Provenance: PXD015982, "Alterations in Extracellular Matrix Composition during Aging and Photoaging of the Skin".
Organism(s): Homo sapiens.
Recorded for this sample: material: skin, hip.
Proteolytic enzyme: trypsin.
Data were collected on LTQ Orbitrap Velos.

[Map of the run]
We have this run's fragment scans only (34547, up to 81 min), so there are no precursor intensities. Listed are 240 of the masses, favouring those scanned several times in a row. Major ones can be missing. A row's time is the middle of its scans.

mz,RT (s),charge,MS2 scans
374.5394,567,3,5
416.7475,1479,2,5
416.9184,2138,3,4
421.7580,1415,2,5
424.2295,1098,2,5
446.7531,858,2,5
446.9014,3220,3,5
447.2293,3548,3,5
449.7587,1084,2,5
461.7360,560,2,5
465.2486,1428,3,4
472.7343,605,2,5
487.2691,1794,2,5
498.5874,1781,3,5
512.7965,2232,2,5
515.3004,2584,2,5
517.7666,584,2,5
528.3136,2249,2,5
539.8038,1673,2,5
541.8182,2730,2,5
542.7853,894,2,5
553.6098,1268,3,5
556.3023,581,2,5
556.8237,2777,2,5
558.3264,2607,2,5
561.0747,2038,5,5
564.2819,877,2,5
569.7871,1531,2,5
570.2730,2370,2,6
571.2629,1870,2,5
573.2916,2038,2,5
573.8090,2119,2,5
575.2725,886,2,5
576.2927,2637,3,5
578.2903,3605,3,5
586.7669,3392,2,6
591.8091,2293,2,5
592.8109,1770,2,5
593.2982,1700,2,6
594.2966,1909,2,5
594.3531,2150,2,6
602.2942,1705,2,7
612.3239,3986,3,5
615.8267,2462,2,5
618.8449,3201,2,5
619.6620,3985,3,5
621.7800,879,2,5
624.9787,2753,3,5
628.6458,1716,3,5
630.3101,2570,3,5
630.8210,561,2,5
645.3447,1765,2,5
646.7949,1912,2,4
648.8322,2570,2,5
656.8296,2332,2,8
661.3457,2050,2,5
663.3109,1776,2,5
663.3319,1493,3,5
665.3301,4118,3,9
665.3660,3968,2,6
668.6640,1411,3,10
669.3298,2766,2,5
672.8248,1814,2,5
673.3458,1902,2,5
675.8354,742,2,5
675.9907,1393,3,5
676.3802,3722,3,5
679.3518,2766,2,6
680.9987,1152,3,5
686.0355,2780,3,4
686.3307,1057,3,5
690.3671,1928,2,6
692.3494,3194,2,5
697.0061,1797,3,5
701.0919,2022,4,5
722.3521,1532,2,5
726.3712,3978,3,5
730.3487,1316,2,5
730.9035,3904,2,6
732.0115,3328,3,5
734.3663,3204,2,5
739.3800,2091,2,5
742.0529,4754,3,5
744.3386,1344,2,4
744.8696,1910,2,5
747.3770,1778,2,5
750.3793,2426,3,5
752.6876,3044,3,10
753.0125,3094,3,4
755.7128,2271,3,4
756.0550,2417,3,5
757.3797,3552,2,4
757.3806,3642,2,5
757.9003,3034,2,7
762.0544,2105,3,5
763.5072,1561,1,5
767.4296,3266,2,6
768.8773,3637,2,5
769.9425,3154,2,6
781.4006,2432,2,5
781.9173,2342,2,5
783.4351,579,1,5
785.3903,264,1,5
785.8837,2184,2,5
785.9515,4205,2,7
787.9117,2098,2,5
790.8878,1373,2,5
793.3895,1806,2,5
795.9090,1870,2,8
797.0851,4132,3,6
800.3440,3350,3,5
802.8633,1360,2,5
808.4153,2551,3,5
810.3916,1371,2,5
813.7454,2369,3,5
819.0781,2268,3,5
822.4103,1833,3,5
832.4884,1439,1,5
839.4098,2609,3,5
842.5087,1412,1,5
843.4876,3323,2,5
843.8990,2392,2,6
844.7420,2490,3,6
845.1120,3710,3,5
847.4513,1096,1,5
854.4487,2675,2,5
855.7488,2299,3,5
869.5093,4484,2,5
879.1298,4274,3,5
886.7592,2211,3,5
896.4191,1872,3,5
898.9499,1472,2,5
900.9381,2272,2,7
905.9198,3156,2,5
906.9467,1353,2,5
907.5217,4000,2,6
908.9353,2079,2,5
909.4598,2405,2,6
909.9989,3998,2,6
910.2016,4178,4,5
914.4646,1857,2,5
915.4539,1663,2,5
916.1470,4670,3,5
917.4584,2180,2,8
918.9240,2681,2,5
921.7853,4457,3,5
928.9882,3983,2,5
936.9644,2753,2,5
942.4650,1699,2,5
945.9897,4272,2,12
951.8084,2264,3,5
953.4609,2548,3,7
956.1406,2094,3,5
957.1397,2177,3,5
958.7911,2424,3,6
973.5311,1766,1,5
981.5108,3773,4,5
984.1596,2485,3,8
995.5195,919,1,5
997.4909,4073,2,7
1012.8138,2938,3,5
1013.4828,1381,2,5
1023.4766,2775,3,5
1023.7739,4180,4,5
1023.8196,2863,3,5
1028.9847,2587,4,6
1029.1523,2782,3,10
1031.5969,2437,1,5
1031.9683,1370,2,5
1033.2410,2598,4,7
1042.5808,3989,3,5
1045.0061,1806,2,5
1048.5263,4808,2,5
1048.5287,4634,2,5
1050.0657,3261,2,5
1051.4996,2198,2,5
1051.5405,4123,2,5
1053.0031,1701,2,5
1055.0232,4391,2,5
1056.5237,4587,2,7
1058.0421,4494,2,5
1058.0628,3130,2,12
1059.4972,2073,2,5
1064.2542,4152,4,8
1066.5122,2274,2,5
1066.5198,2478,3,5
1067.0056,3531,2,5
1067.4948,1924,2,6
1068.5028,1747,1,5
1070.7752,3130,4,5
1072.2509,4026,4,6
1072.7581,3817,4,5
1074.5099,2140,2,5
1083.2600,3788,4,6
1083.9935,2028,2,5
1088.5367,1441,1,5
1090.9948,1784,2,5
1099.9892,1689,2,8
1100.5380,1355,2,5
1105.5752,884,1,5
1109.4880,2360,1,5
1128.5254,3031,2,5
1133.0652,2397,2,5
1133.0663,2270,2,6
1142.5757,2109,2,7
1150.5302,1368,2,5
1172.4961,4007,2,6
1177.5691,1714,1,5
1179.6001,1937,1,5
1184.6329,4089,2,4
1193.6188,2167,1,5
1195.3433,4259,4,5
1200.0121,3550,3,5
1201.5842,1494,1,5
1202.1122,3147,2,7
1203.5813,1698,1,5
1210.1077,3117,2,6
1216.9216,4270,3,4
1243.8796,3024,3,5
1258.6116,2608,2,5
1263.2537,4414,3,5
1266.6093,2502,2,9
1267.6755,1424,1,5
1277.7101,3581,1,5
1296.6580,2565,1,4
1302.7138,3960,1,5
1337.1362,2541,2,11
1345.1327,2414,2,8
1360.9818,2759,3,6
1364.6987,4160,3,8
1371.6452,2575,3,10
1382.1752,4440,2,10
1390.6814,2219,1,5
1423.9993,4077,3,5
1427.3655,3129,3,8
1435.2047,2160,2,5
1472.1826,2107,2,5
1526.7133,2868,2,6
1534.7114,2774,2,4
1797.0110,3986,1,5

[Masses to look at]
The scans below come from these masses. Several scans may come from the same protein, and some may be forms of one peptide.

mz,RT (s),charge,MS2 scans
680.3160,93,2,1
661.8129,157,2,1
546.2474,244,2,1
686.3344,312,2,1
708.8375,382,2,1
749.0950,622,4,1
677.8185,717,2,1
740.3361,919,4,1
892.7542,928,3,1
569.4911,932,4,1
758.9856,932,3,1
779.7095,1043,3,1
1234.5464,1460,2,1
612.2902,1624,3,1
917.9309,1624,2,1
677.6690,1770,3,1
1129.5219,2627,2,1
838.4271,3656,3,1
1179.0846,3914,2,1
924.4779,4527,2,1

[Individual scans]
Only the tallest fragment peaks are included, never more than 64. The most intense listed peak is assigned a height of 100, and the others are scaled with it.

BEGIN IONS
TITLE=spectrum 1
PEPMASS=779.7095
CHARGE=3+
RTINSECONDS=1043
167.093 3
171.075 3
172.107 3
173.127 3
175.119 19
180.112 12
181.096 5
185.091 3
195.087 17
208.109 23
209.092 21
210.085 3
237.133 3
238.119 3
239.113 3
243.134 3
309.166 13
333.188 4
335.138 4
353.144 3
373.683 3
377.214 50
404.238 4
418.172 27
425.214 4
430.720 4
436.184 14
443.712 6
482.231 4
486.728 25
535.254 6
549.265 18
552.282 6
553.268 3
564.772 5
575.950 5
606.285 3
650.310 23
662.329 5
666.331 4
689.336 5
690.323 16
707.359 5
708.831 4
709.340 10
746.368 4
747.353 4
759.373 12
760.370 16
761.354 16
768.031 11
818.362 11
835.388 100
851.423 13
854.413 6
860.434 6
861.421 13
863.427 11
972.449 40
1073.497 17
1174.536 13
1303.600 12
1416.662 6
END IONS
Peptide call: Q(deam)PGSTVHGRLETTHGQTGDTTR
How sure: 70%
Also possible: QPGSTVHGRLETTHGQTGDTTR with an M+1 precursor - 20%
The 1 Da shift has two readings: isotope or deamidation.
Identified fragments (best match):
m/z 175.119: y_1
m/z 377.214: y_3
m/z 549.265: y_5
m/z 650.310: y_6
m/z 835.388: y_8
m/z 972.449: y_9
m/z 486.728: y_9^2
m/z 1073.497: y_10
m/z 1174.536: y_11
m/z 1303.600: y_12
m/z 1416.662: y_13
m/z 708.831: y_13^2
m/z 818.362: y_8-NH3
m/z 209.092: b_2-H2O
m/z 353.144: b_4-H2O
m/z 553.268: b_6-H2O
m/z 690.323: b_7-H2O
m/z 167.093: internal HG-CO
m/z 195.087: internal HG
m/z 237.133: internal VH
m/z 239.113: internal TH
m/z 243.134: internal LE
m/z 425.214: internal STVH

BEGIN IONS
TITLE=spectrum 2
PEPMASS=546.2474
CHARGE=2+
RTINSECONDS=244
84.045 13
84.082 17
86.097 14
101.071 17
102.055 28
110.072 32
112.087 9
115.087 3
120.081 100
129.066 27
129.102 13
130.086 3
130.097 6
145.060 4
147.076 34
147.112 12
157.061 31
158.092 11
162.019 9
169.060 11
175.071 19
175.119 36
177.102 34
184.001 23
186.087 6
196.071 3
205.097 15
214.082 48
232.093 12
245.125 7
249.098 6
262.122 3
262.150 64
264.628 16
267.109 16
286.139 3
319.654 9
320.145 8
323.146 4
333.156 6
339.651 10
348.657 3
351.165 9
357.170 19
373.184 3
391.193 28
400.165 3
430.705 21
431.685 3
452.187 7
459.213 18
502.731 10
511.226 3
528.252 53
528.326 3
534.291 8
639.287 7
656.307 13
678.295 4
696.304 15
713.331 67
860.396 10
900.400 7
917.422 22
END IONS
Peptide call: SSGFGQHESR
How sure: 99%
Identified fragments:
m/z 175.119: y_1
m/z 262.150: y_2
m/z 391.193: y_3
m/z 528.252: y_4
m/z 656.307: y_5
m/z 713.331: y_6
m/z 357.170: y_6^2
m/z 860.396: y_7
m/z 430.705: y_7^2
m/z 917.422: y_8
m/z 459.213: y_8^2
m/z 502.731: y_9^2
m/z 175.071: b_2
m/z 232.093: b_3
m/z 158.092: y_1-NH3
m/z 245.125: y_2-NH3
m/z 373.184: y_3-H2O
m/z 511.226: y_4-NH3
m/z 639.287: y_5-NH3
m/z 319.654: y_5-H2O^2
m/z 320.145: y_5-NH3^2
m/z 696.304: y_6-NH3
m/z 348.657: y_6-NH3^2
m/z 900.400: y_8-NH3
m/z 157.061: b_2-H2O
m/z 214.082: b_3-H2O
m/z 147.076: a_2
m/z 145.060: internal SG
m/z 177.102: internal GF-CO
m/z 186.087: internal GQ
m/z 205.097: internal GF
m/z 249.098: internal HE-H2O
m/z 267.109: internal HE
m/z 323.146: internal GQH
m/z 333.156: internal FGQ
m/z 452.187: internal GQHE
m/z 84.045: imm(E-H2O)
m/z 101.071: imm(Q)
m/z 102.055: imm(E)
m/z 110.072: imm(H)
m/z 112.087: imm(R-NH3)
m/z 120.081: imm(F)

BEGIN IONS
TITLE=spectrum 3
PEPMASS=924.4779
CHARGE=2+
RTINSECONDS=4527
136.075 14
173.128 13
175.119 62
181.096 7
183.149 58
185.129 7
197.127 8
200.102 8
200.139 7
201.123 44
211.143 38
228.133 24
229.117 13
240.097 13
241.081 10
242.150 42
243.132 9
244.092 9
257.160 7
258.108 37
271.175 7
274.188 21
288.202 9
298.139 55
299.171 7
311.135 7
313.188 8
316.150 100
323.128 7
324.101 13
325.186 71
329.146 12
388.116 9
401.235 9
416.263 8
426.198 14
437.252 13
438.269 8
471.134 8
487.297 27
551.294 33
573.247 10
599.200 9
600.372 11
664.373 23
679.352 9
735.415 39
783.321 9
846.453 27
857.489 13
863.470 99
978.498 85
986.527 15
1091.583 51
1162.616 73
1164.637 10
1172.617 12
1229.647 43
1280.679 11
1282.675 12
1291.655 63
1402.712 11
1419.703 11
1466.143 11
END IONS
Peptide call: LSDLQEALDQALNYVR
How sure: 99%
Identified fragments:
m/z 175.119: y_1
m/z 274.188: y_2
m/z 437.252: y_3
m/z 551.294: y_4
m/z 664.373: y_5
m/z 735.415: y_6
m/z 863.470: y_7
m/z 978.498: y_8
m/z 1091.583: y_9
m/z 1162.616: y_10
m/z 1291.655: y_11
m/z 1419.703: y_12
m/z 201.123: b_2
m/z 316.150: b_3
m/z 257.160: y_2-NH3
m/z 846.453: y_7-NH3
m/z 1402.712: y_12-NH3
m/z 298.139: b_3-H2O
m/z 173.128: a_2
m/z 185.129: internal AL
m/z 200.102: internal QA
m/z 200.139: internal LN-CO
m/z 228.133: internal LN
m/z 229.117: internal DL
m/z 240.097: internal QE-H2O
m/z 242.150: internal LQ
m/z 244.092: internal DQ
m/z 258.108: internal QE
m/z 299.171: internal ALN
m/z 311.135: internal QEA-H2O
m/z 313.188: internal QAL
m/z 329.146: internal QEA
m/z 136.075: imm(Y)
Likely co-fragmented peptide: YC(cam)M(ox)QLAQIQEM(ox)IGSVEEQLAQLR (3+), giving y_2 288.202, b_2 324.101, y_3 416.263, b_3 471.134, y_4 487.297, y_8 986.527, y_10 1172.617, y_11 1229.647

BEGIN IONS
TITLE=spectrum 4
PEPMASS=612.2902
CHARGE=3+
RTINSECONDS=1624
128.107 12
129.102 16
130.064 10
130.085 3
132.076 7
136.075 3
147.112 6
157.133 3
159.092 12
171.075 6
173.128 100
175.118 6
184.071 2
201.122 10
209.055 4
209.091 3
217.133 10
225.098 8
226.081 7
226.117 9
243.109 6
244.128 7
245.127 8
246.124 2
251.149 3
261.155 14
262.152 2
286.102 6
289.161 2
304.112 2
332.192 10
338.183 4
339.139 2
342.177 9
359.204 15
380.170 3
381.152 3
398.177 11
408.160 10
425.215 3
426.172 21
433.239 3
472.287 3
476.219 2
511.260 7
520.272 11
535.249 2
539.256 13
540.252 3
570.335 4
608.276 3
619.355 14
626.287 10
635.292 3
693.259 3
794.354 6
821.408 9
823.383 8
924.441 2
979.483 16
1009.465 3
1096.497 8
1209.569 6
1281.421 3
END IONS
Peptide call: SISNSHLSWSTDSTANK
How sure: 99%
Identified fragments:
m/z 147.112: y_1
m/z 261.155: y_2
m/z 332.192: y_3
m/z 433.239: y_4
m/z 520.272: y_5
m/z 635.292: y_6
m/z 823.383: y_8
m/z 1009.465: y_9
m/z 1096.497: y_10
m/z 1209.569: y_11
m/z 201.122: b_2
m/z 626.287: b_6
m/z 129.102: y_1-H2O
m/z 130.085: y_1-NH3
m/z 244.128: y_2-NH3
m/z 608.276: b_6-H2O
m/z 173.128: a_2
m/z 225.098: internal SH
m/z 251.149: internal HL
m/z 286.102: internal STD-H2O
m/z 304.112: internal STD
m/z 338.183: internal SHL
m/z 339.139: internal NSH
m/z 425.215: internal SHLS
m/z 426.172: internal SNSH
m/z 159.092: imm(W)

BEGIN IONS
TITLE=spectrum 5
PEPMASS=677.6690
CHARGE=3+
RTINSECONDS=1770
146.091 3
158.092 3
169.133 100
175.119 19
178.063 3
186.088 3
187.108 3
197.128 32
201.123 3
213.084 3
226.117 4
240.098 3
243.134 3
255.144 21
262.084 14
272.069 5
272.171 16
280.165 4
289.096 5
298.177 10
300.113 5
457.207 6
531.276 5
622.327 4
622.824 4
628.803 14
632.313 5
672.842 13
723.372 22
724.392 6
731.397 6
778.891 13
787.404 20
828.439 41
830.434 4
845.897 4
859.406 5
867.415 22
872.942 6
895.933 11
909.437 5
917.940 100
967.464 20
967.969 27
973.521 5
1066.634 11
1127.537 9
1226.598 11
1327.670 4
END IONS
Peptide call: PVTC(cam)QTTVC(cam)RPVTC(cam)VPR
How sure: 99%
Identified fragments:
m/z 175.119: y_1
m/z 272.171: y_2
m/z 531.276: y_4
m/z 632.313: y_5
m/z 731.397: y_6
m/z 828.439: y_7
m/z 622.327: y_10^2
m/z 672.842: y_11^2
m/z 723.372: y_12^2
m/z 787.404: y_13^2
m/z 867.415: y_14^2
m/z 917.940: y_15^2
m/z 967.464: y_16^2
m/z 197.128: b_2
m/z 298.177: b_3
m/z 158.092: y_1-NH3
m/z 255.144: y_2-NH3
m/z 1127.537: y_9-NH3
m/z 1226.598: y_10-NH3
m/z 1327.670: y_11-NH3
m/z 778.891: y_13-NH3^2
m/z 909.437: y_15-NH3^2
m/z 280.165: b_3-H2O
m/z 169.133: a_2
m/z 201.123: internal VT
m/z 262.084: internal TC(cam)
m/z 289.096: internal C(cam)Q
m/z 622.824: y_10^2 13C
m/z 967.969: y_16^2 13C

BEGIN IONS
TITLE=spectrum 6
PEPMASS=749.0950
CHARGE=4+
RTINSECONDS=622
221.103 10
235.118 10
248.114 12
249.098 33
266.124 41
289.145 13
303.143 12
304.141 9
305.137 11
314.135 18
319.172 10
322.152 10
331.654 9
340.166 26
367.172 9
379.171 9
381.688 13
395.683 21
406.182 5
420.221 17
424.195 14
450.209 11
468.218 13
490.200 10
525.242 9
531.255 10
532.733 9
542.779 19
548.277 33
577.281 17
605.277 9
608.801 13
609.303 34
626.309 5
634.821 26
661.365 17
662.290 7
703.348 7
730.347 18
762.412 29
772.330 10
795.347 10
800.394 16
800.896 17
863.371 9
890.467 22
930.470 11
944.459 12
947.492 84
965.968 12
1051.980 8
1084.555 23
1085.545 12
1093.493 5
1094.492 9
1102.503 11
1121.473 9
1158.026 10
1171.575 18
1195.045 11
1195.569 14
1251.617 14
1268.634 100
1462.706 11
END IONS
Peptide call: HQTTHGQTGDTTEHGHPSHGQTIQTGSR
How sure: 99%
Identified fragments:
m/z 319.172: y_3
m/z 420.221: y_4
m/z 548.277: y_5
m/z 661.365: y_6
m/z 762.412: y_7
m/z 890.467: y_8
m/z 947.492: y_9
m/z 1084.555: y_10
m/z 542.779: y_10^2
m/z 1171.575: y_11
m/z 1268.634: y_12
m/z 634.821: y_12^2
m/z 703.348: y_13^2
m/z 1462.706: y_14
m/z 800.394: y_15^2
m/z 965.968: y_18^2
m/z 1051.980: y_20^2
m/z 1102.503: y_21^2
m/z 1195.045: y_23^2
m/z 266.124: b_2
m/z 367.172: b_3
m/z 468.218: b_4
m/z 605.277: b_5
m/z 303.143: b_5^2
m/z 331.654: b_6^2
m/z 395.683: b_7^2
m/z 863.371: b_16^2
m/z 531.255: y_5-NH3
m/z 930.470: y_9-NH3
m/z 577.281: y_11-H2O^2
m/z 1251.617: y_12-NH3
m/z 626.309: y_12-NH3^2
m/z 1093.493: y_21-H2O^2
m/z 1158.026: y_22-NH3^2
m/z 248.114: b_2-H2O
m/z 249.098: b_2-NH3
m/z 450.209: b_4-H2O
m/z 235.118: internal HP
m/z 304.141: internal HPS-H2O
m/z 322.152: internal HPS
m/z 379.171: internal GHPS
m/z 424.195: internal THGQ
m/z 800.896: y_15^2 13C

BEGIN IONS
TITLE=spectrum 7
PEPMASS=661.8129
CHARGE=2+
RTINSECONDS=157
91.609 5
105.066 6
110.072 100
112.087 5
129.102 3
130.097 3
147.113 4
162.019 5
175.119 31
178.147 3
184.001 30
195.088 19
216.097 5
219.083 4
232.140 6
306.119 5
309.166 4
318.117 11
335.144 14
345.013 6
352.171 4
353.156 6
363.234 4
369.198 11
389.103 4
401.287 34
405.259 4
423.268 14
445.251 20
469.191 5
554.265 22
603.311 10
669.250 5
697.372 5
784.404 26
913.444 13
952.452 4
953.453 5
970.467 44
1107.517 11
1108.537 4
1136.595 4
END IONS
Peptide call: SQHGESGSAIHGR
How sure: 99%
Identified fragments:
m/z 175.119: y_1
m/z 232.140: y_2
m/z 369.198: y_3
m/z 697.372: y_7
m/z 784.404: y_8
m/z 913.444: y_9
m/z 970.467: y_10
m/z 1107.517: y_11
m/z 554.265: y_11^2
m/z 216.097: b_2
m/z 353.156: b_3
m/z 352.171: y_3-NH3
m/z 952.452: y_10-H2O
m/z 335.144: b_3-H2O
m/z 195.088: internal HG
m/z 110.072: imm(H)
m/z 112.087: imm(R-NH3)
m/z 953.453: y_10-H2O 13C

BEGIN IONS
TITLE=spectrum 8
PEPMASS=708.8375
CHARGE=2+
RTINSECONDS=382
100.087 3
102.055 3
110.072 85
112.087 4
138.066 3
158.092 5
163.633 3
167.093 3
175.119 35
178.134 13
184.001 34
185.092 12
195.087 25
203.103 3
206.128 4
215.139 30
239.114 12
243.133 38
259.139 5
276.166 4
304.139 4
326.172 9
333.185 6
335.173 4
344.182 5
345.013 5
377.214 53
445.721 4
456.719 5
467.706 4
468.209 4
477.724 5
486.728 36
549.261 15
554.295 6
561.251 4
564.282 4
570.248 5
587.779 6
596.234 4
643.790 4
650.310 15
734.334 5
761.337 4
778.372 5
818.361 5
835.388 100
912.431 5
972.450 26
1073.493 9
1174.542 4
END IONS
Peptide call: LETTHGQTGDTTR
How sure: 99%
Identified fragments:
m/z 175.119: y_1
m/z 276.166: y_2
m/z 377.214: y_3
m/z 549.261: y_5
m/z 650.310: y_6
m/z 778.372: y_7
m/z 835.388: y_8
m/z 972.450: y_9
m/z 486.728: y_9^2
m/z 1073.493: y_10
m/z 1174.542: y_11
m/z 587.779: y_11^2
m/z 243.133: b_2
m/z 344.182: b_3
m/z 158.092: y_1-NH3
m/z 259.139: y_2-NH3
m/z 761.337: y_7-NH3
m/z 818.361: y_8-NH3
m/z 477.724: y_9-H2O^2
m/z 643.790: y_12-NH3^2
m/z 326.172: b_3-H2O
m/z 564.282: b_5-H2O
m/z 215.139: a_2
m/z 167.093: internal HG-CO
m/z 185.092: internal TT-H2O
m/z 195.087: internal HG
m/z 203.103: internal TT
m/z 239.114: internal TH
m/z 102.055: imm(E)
m/z 110.072: imm(H)
m/z 112.087: imm(R-NH3)

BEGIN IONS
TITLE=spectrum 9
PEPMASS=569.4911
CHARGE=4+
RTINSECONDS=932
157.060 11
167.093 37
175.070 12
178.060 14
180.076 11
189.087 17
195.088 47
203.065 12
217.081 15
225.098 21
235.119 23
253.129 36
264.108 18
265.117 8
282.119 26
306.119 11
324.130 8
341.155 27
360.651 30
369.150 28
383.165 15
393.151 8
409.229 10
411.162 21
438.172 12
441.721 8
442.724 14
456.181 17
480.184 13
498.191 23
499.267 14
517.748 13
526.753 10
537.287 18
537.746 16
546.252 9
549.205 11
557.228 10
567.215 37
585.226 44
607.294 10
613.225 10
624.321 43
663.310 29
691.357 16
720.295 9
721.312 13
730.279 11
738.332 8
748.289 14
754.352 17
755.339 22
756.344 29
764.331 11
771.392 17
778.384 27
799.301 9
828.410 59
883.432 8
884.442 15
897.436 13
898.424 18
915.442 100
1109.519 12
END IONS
Peptide call: SSGHSEYSDSEGHSGFSQRPH
How sure: 99%
Identified fragments:
m/z 253.129: y_2
m/z 409.229: y_3
m/z 537.287: y_4
m/z 624.321: y_5
m/z 771.392: y_6
m/z 828.410: y_7
m/z 915.442: y_8
m/z 526.753: y_9^2
m/z 1109.519: y_10
m/z 663.310: y_12^2
m/z 764.331: y_14^2
m/z 175.070: b_2
m/z 369.150: b_4
m/z 456.181: b_5
m/z 585.226: b_6
m/z 748.289: b_7
m/z 235.119: y_2-H2O
m/z 607.294: y_5-NH3
m/z 897.436: y_8-H2O
m/z 898.424: y_8-NH3
m/z 517.748: y_9-H2O^2
m/z 546.252: y_10-H2O^2
m/z 157.060: b_2-H2O
m/z 438.172: b_5-H2O
m/z 567.215: b_6-H2O
m/z 730.279: b_7-H2O
m/z 341.155: a_4
m/z 557.228: a_6
m/z 720.295: a_7
m/z 167.093: internal GH-CO
m/z 189.087: internal SE-CO
m/z 195.088: internal GH
m/z 203.065: internal SD
m/z 217.081: internal SE
m/z 225.098: internal HS
m/z 264.108: internal SGH-H2O
m/z 282.119: internal SGH
m/z 306.119: internal EGH-H2O
m/z 324.130: internal EGH
m/z 411.162: internal GHSE

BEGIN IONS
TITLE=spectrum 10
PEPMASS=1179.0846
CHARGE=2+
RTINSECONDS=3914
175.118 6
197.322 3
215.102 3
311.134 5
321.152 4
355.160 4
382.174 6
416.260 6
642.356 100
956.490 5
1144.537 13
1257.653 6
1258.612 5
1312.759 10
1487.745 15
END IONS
Peptide call: EAQASGLNVVMLGMAGADPEQLR
How sure: 90%
Identified fragments:
m/z 175.118: y_1
m/z 416.260: y_3
m/z 642.356: y_5
m/z 956.490: y_9
m/z 1144.537: y_11
m/z 1487.745: y_14
m/z 311.134: b_3-H2O
m/z 382.174: b_4-H2O
m/z 355.160: internal PEQ

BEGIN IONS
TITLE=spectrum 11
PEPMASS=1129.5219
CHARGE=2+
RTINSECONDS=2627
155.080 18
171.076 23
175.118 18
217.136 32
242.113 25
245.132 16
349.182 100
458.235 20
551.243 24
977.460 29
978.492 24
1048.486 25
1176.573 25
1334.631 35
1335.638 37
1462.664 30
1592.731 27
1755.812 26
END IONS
Peptide call: MLSTAYEQSAQAAQQVSDSSR
How sure: 90%
Identified fragments:
m/z 175.118: y_1
m/z 349.182: y_3
m/z 551.243: y_5
m/z 977.460: y_9
m/z 1048.486: y_10
m/z 1176.573: y_11
m/z 1334.631: y_13
m/z 1462.664: y_14
m/z 245.132: b_2
m/z 217.136: a_2
m/z 1335.638: y_13 13C

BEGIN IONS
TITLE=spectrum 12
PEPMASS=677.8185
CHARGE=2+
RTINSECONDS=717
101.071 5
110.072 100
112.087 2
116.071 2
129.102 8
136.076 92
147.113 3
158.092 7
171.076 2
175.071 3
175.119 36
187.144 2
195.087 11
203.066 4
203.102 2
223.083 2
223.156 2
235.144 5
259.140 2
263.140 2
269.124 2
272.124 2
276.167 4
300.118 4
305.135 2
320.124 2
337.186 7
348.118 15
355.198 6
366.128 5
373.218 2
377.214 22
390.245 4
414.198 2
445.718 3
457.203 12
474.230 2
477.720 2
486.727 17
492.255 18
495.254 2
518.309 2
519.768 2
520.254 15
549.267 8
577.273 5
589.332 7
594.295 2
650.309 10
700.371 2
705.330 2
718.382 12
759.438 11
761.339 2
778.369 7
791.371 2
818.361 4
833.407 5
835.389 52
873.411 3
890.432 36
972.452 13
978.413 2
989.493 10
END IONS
Peptide call: Q(-nh3)GTIHGQTGDTTR
How sure: 60%
Also possible: another sequence or form - 40%
Identified fragments:
m/z 175.119: y_1
m/z 276.167: y_2
m/z 377.214: y_3
m/z 549.267: y_5
m/z 650.309: y_6
m/z 778.369: y_7
m/z 835.389: y_8
m/z 972.452: y_9
m/z 486.727: y_9^2
m/z 520.254: b_5
m/z 577.273: b_6
m/z 705.330: b_7
m/z 978.413: b_10
m/z 158.092: y_1-NH3
m/z 259.140: y_2-NH3
m/z 474.230: y_4-H2O
m/z 761.339: y_7-NH3
m/z 818.361: y_8-NH3
m/z 477.720: y_9-H2O^2
m/z 492.255: a_5
m/z 195.087: internal HG
m/z 203.102: internal TT
m/z 101.071: imm(Q)
m/z 110.072: imm(H)
m/z 112.087: imm(R-NH3)

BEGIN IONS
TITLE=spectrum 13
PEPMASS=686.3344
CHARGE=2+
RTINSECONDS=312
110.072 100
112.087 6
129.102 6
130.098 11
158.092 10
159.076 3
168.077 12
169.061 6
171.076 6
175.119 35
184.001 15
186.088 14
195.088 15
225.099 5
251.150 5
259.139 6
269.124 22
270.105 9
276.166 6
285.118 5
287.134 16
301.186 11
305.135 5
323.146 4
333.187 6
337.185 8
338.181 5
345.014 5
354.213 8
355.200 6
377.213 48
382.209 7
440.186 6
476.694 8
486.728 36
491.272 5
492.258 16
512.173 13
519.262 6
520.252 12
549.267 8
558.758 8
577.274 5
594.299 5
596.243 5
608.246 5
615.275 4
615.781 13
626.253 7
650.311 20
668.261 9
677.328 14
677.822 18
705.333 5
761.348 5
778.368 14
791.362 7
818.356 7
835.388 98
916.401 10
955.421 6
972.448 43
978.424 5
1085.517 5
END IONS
Peptide call: QGTIHGQTGDTTR
How sure: 99%
Identified fragments:
m/z 175.119: y_1
m/z 276.166: y_2
m/z 377.213: y_3
m/z 549.267: y_5
m/z 650.311: y_6
m/z 778.368: y_7
m/z 835.388: y_8
m/z 972.448: y_9
m/z 486.728: y_9^2
m/z 186.088: b_2
m/z 287.134: b_3
m/z 594.299: b_6
m/z 761.348: y_7-NH3
m/z 818.356: y_8-NH3
m/z 955.421: y_9-NH3
m/z 168.077: b_2-H2O
m/z 169.061: b_2-NH3
m/z 269.124: b_3-H2O
m/z 270.105: b_3-NH3
m/z 382.209: b_4-H2O
m/z 519.262: b_5-H2O
m/z 520.252: b_5-NH3
m/z 577.274: b_6-NH3
m/z 705.333: b_7-NH3
m/z 978.424: b_10-NH3
m/z 158.092: a_2
m/z 259.139: a_3
m/z 677.328: p-H2O^2
m/z 677.822: p-NH3^2
m/z 159.076: internal GT
m/z 195.088: internal HG
m/z 251.150: internal IH
m/z 323.146: internal HGQ
m/z 110.072: imm(H)
m/z 112.087: imm(R-NH3)

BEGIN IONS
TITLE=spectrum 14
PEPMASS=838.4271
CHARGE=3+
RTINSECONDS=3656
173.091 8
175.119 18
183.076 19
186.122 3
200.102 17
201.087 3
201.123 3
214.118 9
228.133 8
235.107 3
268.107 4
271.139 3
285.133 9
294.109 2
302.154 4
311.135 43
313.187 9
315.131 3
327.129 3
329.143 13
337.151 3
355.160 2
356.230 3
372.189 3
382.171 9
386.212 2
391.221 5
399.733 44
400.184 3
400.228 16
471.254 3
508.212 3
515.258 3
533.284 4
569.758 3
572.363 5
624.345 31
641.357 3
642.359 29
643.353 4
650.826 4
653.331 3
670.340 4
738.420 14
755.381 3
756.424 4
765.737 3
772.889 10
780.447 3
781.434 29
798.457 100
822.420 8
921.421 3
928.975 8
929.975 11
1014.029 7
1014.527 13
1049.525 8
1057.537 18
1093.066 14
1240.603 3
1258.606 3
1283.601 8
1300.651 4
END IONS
Against scan 10, this peptide measures about 156.10 Da heavier. Shared peaks include that scan's y_1. Shifted by that mass: that scan's y_3 to 572.363 (y_4 here), y_5 to 798.457 (y_6 here), y_11 to 1300.651 (y_12 here).
Peptide call: EAQASGLNVVMLGMAGADPEQLRR
How sure: 90%
Identified fragments:
m/z 175.119: y_1
m/z 572.363: y_4
m/z 798.457: y_6
m/z 399.733: y_6^2
m/z 1300.651: y_12
m/z 650.826: y_12^2
m/z 772.889: y_14^2
m/z 822.420: y_15^2
m/z 928.975: y_17^2
m/z 1014.029: y_19^2
m/z 1057.537: y_20^2
m/z 1093.066: y_21^2
m/z 201.087: b_2
m/z 329.143: b_3
m/z 400.184: b_4
m/z 780.447: y_6-H2O
m/z 781.434: y_6-NH3
m/z 391.221: y_6-NH3^2
m/z 1283.601: y_12-NH3
m/z 183.076: b_2-H2O
m/z 311.135: b_3-H2O
m/z 382.171: b_4-H2O
m/z 173.091: a_2
m/z 372.189: a_4
m/z 186.122: internal NV-CO
m/z 200.102: internal AQ
m/z 214.118: internal NV
m/z 228.133: internal LN
m/z 271.139: internal AQA
m/z 302.154: internal MLG
m/z 313.187: internal NVV
m/z 315.131: internal AGAD
m/z 337.151: internal PEQ-H2O
m/z 355.160: internal PEQ
m/z 624.345: internal PEQLR
m/z 1014.527: y_19^2 13C

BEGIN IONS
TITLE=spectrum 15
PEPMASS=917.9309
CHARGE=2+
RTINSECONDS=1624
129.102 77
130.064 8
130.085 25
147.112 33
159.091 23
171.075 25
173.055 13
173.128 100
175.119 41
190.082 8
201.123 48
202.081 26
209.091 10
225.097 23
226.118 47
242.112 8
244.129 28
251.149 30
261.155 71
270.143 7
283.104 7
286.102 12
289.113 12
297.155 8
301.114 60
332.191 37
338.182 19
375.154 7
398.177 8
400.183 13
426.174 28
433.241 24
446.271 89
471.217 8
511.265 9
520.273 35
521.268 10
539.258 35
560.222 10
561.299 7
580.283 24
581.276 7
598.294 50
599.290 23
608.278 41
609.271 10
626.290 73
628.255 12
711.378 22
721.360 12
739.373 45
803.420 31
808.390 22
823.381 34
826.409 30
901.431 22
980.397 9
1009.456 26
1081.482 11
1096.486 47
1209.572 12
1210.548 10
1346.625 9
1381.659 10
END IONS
The same neutral mass as scan 4, at another charge and at about the same time. Shared peaks include that scan's y_2, y_3, y_4, y_5, y_8, y_9, y_10 and y_11.
Peptide call: SISNSHLSWSTDSTANK
How sure: 99%
Identified fragments:
m/z 147.112: y_1
m/z 261.155: y_2
m/z 332.191: y_3
m/z 433.241: y_4
m/z 520.273: y_5
m/z 823.381: y_8
m/z 1009.456: y_9
m/z 1096.486: y_10
m/z 1209.572: y_11
m/z 1346.625: y_12
m/z 201.123: b_2
m/z 626.290: b_6
m/z 739.373: b_7
m/z 826.409: b_8
m/z 129.102: y_1-H2O
m/z 130.085: y_1-NH3
m/z 244.129: y_2-NH3
m/z 270.143: b_3-H2O
m/z 471.217: b_5-H2O
m/z 608.278: b_6-H2O
m/z 609.271: b_6-NH3
m/z 721.360: b_7-H2O
m/z 808.390: b_8-H2O
m/z 173.128: a_2
m/z 598.294: a_6
m/z 711.378: a_7
m/z 202.081: internal SN
m/z 225.097: internal SH
m/z 251.149: internal HL
m/z 289.113: internal SNS
m/z 338.182: internal SHL
m/z 375.154: internal DSTA
m/z 426.174: internal SNSH
m/z 159.091: imm(W)

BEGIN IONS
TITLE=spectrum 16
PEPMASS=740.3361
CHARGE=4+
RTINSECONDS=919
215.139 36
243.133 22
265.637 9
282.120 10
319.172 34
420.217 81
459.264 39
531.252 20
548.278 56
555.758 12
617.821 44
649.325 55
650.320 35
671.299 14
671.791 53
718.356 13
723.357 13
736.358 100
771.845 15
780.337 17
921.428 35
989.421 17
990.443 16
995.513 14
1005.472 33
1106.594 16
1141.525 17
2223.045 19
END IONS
Peptide call: LETTHGQ(deam)TGDTTRHGHSGYGQSTQTGSR
How sure: 80%
Also possible: LETTHGQTGDTTRHGHSGYGQSTQTGSR with an M+1 precursor - 10%
The 1 Da shift has two readings: isotope or deamidation.
Identified fragments (best match):
m/z 319.172: y_3
m/z 420.217: y_4
m/z 548.278: y_5
m/z 649.325: y_6
m/z 736.358: y_7
m/z 921.428: y_9
m/z 1141.525: y_11
m/z 780.337: y_15^2
m/z 243.133: b_2
m/z 531.252: y_5-NH3
m/z 265.637: y_5-H2O^2
m/z 718.356: y_7-H2O
m/z 771.845: y_15-NH3^2
m/z 215.139: a_2
m/z 282.120: internal GHS

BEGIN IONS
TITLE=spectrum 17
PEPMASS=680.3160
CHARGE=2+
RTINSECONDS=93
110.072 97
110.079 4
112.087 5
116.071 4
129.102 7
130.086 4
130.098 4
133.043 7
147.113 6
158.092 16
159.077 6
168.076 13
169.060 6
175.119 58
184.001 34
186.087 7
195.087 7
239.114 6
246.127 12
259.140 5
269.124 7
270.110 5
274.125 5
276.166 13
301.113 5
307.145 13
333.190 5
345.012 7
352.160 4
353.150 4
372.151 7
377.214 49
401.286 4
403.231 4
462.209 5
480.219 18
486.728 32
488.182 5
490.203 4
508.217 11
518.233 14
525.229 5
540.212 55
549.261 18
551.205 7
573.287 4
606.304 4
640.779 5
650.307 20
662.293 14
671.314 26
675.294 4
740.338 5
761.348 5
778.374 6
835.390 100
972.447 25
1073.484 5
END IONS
Peptide call: QGTTHGQTGDTTR
How sure: 99%
Identified fragments:
m/z 175.119: y_1
m/z 276.166: y_2
m/z 377.214: y_3
m/z 549.261: y_5
m/z 650.307: y_6
m/z 778.374: y_7
m/z 835.390: y_8
m/z 972.447: y_9
m/z 486.728: y_9^2
m/z 186.087: b_2
m/z 761.348: y_7-NH3
m/z 168.076: b_2-H2O
m/z 169.060: b_2-NH3
m/z 269.124: b_3-H2O
m/z 270.110: b_3-NH3
m/z 508.217: b_5-NH3
m/z 158.092: a_2
m/z 259.140: a_3
m/z 671.314: p-H2O^2
m/z 159.077: internal GT
m/z 195.087: internal HG
m/z 239.114: internal TH
m/z 110.072: imm(H)
m/z 112.087: imm(R-NH3)

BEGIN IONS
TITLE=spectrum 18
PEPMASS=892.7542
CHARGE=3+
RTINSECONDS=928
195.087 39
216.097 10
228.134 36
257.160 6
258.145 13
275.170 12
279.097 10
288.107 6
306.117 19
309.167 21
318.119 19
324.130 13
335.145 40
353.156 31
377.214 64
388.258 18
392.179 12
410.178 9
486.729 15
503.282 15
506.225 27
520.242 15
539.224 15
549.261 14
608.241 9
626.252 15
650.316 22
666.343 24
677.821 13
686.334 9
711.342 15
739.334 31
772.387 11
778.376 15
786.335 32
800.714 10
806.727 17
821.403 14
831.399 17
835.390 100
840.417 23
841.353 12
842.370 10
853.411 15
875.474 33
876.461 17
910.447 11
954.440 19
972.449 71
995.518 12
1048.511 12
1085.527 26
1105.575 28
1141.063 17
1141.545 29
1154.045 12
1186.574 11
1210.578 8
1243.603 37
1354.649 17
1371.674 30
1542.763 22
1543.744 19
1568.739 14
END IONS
Relative to scan 13, this peptide measures about 1304.59 Da heavier. Recurring here: scan 13's y_3, y_5, y_6, y_7, y_8, y_9 and y_9^2.
Peptide call: SQHGESGSAIHGRQ(deam)GTIHGQTGDTTR
How sure: 60%
Also possible: SQHGESGSAIHGRQGTIHGQTGDTTR with an M+1 precursor - 30%
The 1 Da shift has two readings: isotope or deamidation.
Identified fragments (best match):
m/z 377.214: y_3
m/z 549.261: y_5
m/z 650.316: y_6
m/z 778.376: y_7
m/z 835.390: y_8
m/z 972.449: y_9
m/z 486.729: y_9^2
m/z 1085.527: y_10
m/z 1186.574: y_11
m/z 1243.603: y_12
m/z 216.097: b_2
m/z 353.156: b_3
m/z 410.178: b_4
m/z 539.224: b_5
m/z 626.252: b_6
m/z 841.353: b_9
m/z 954.440: b_10
m/z 1354.649: y_13-H2O
m/z 677.821: y_13-H2O^2
m/z 1568.739: y_15-NH3
m/z 853.411: y_16-NH3^2
m/z 1154.045: y_23-NH3^2
m/z 335.145: b_3-H2O
m/z 608.241: b_6-H2O
m/z 195.087: internal HG
m/z 306.117: internal HGE-H2O
m/z 324.130: internal HGE

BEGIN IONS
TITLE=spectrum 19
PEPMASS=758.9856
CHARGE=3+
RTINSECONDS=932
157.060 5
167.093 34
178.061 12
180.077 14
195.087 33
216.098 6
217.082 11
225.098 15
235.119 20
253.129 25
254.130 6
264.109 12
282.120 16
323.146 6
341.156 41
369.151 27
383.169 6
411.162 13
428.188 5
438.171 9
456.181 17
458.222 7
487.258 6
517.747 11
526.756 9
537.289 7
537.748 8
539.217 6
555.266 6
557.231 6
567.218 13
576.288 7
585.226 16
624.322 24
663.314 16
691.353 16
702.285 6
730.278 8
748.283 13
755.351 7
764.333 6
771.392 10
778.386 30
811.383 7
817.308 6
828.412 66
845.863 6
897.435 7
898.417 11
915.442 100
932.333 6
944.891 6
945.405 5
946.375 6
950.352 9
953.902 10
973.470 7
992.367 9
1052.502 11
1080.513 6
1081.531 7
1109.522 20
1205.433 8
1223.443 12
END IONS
Same neutral mass as scan 9, in a different charge state and at about the same time. Shared peaks include scan 9's y_4, y_5, y_6, y_7, y_8, y_9^2, y_10 and y_14^2.
Peptide call: SSGHSEYSDSEGHSGFSQRPH
How sure: 99%
Identified fragments:
m/z 253.129: y_2
m/z 537.289: y_4
m/z 624.322: y_5
m/z 771.392: y_6
m/z 828.412: y_7
m/z 915.442: y_8
m/z 458.222: y_8^2
m/z 1052.502: y_9
m/z 526.756: y_9^2
m/z 1109.522: y_10
m/z 555.266: y_10^2
m/z 764.333: y_14^2
m/z 845.863: y_15^2
m/z 953.902: y_17^2
m/z 369.151: b_4
m/z 456.181: b_5
m/z 585.226: b_6
m/z 748.283: b_7
m/z 950.352: b_9
m/z 1223.443: b_12
m/z 235.119: y_2-H2O
m/z 811.383: y_7-NH3
m/z 897.435: y_8-H2O
m/z 898.417: y_8-NH3
m/z 517.747: y_9-H2O^2
m/z 944.891: y_17-H2O^2
m/z 157.060: b_2-H2O
m/z 438.171: b_5-H2O
m/z 567.218: b_6-H2O
m/z 730.278: b_7-H2O
m/z 817.308: b_8-H2O
m/z 932.333: b_9-H2O
m/z 1205.433: b_12-H2O
m/z 341.156: a_4
m/z 428.188: a_5
m/z 557.231: a_6
m/z 167.093: internal GH-CO
m/z 195.087: internal GH
m/z 216.098: internal SQ
m/z 217.082: internal SE
m/z 225.098: internal HS
m/z 264.109: internal SGH-H2O
m/z 282.120: internal SGH
m/z 411.162: internal GHSE

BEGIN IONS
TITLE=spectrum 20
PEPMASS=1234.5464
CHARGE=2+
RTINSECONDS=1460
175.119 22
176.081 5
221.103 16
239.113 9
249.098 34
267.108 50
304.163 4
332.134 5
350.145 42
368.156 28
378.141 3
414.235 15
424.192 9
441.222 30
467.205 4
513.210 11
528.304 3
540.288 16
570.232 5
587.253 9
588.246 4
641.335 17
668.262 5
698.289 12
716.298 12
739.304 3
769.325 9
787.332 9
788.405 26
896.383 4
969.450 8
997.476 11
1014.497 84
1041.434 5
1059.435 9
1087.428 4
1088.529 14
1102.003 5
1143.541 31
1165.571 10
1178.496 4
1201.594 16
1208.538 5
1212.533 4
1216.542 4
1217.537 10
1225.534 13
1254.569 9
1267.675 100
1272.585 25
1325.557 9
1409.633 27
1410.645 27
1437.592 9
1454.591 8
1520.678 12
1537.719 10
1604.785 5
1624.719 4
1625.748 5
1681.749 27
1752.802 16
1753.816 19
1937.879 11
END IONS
Peptide call: EHTYGQAGSQHEEPEFTVHER
How sure: 99%
Identified fragments:
m/z 175.119: y_1
m/z 304.163: y_2
m/z 441.222: y_3
m/z 540.288: y_4
m/z 641.335: y_5
m/z 788.405: y_6
m/z 1014.497: y_8
m/z 1143.541: y_9
m/z 1272.585: y_10
m/z 1409.633: y_11
m/z 1537.719: y_12
m/z 1624.719: y_13
m/z 1681.749: y_14
m/z 1752.802: y_15
m/z 1937.879: y_17
m/z 969.450: y_17^2
m/z 267.108: b_2
m/z 368.156: b_3
m/z 588.246: b_5
m/z 716.298: b_6
m/z 787.332: b_7
m/z 1059.435: b_10
m/z 1325.557: b_12
m/z 1454.591: b_13
m/z 424.192: y_3-NH3
m/z 997.476: y_8-NH3
m/z 1254.569: y_10-H2O
m/z 1520.678: y_12-NH3
m/z 249.098: b_2-H2O
m/z 350.145: b_3-H2O
m/z 513.210: b_4-H2O
m/z 570.232: b_5-H2O
m/z 698.289: b_6-H2O
m/z 769.325: b_7-H2O
m/z 1041.434: b_10-H2O
m/z 1178.496: b_11-H2O
m/z 1437.592: b_13-NH3
m/z 239.113: a_2
m/z 1225.534: p-H2O^2
m/z 1410.645: y_11 13C
m/z 1753.816: y_15 13C

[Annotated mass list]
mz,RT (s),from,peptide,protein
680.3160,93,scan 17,QGTTHGQTGDTTR,FLG2
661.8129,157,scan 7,SQHGESGSAIHGR,FLG2
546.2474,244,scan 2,SSGFGQHESR,FLG2
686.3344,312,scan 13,QGTIHGQTGDTTR,FLG2
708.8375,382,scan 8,LETTHGQTGDTTR,FLG2
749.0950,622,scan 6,HQTTHGQTGDTTEHGHPSHGQTIQTGSR,FLG2
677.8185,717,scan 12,Q(-nh3)GTIHGQTGDTTR (uncertain),"FLG2, if the peptide is right"
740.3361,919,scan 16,LETTHGQ(deam)TGDTTRHGHSGYGQSTQTGSR (uncertain),FLG2
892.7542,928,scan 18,SQHGESGSAIHGRQ(deam)GTIHGQTGDTTR (uncertain),FLG2
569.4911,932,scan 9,SSGHSEYSDSEGHSGFSQRPH,FLG2
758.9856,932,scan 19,SSGHSEYSDSEGHSGFSQRPH,FLG2
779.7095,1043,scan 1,Q(deam)PGSTVHGRLETTHGQTGDTTR (uncertain),FLG2
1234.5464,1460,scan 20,EHTYGQAGSQHEEPEFTVHER,FLG2
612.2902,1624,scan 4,SISNSHLSWSTDSTANK,FLG2
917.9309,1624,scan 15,SISNSHLSWSTDSTANK,FLG2
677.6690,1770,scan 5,PVTC(cam)QTTVC(cam)RPVTC(cam)VPR,KRTAP2-1 (or a close relative)
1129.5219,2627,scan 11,MLSTAYEQSAQAAQQVSDSSR,LAMB3
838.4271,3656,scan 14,EAQASGLNVVMLGMAGADPEQLRR,COL7A1
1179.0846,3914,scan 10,EAQASGLNVVMLGMAGADPEQLR,COL7A1
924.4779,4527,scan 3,LSDLQEALDQALNYVR,LAMA4

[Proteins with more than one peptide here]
- Scans 1, 2, 4, 6, 7, 8, 9, 13, 15, 16, 17, 18, 19 and 20: 12 peptides of Filaggrin-2 (FLG2, Q5D862). These scans cover residues 528-537, 1596-1616, 1800-1820, 1919-1946, 2131-2156, 2219-2231, 2285-2321 and 2370-2386 of its 2391 residues. Scan 12 may belong here too.
- Scans 10 and 14: 2 peptides of Collagen alpha-1(VII) chain (COL7A1, Q02388). These scans cover residues 1179-1202 of its 2944 residues.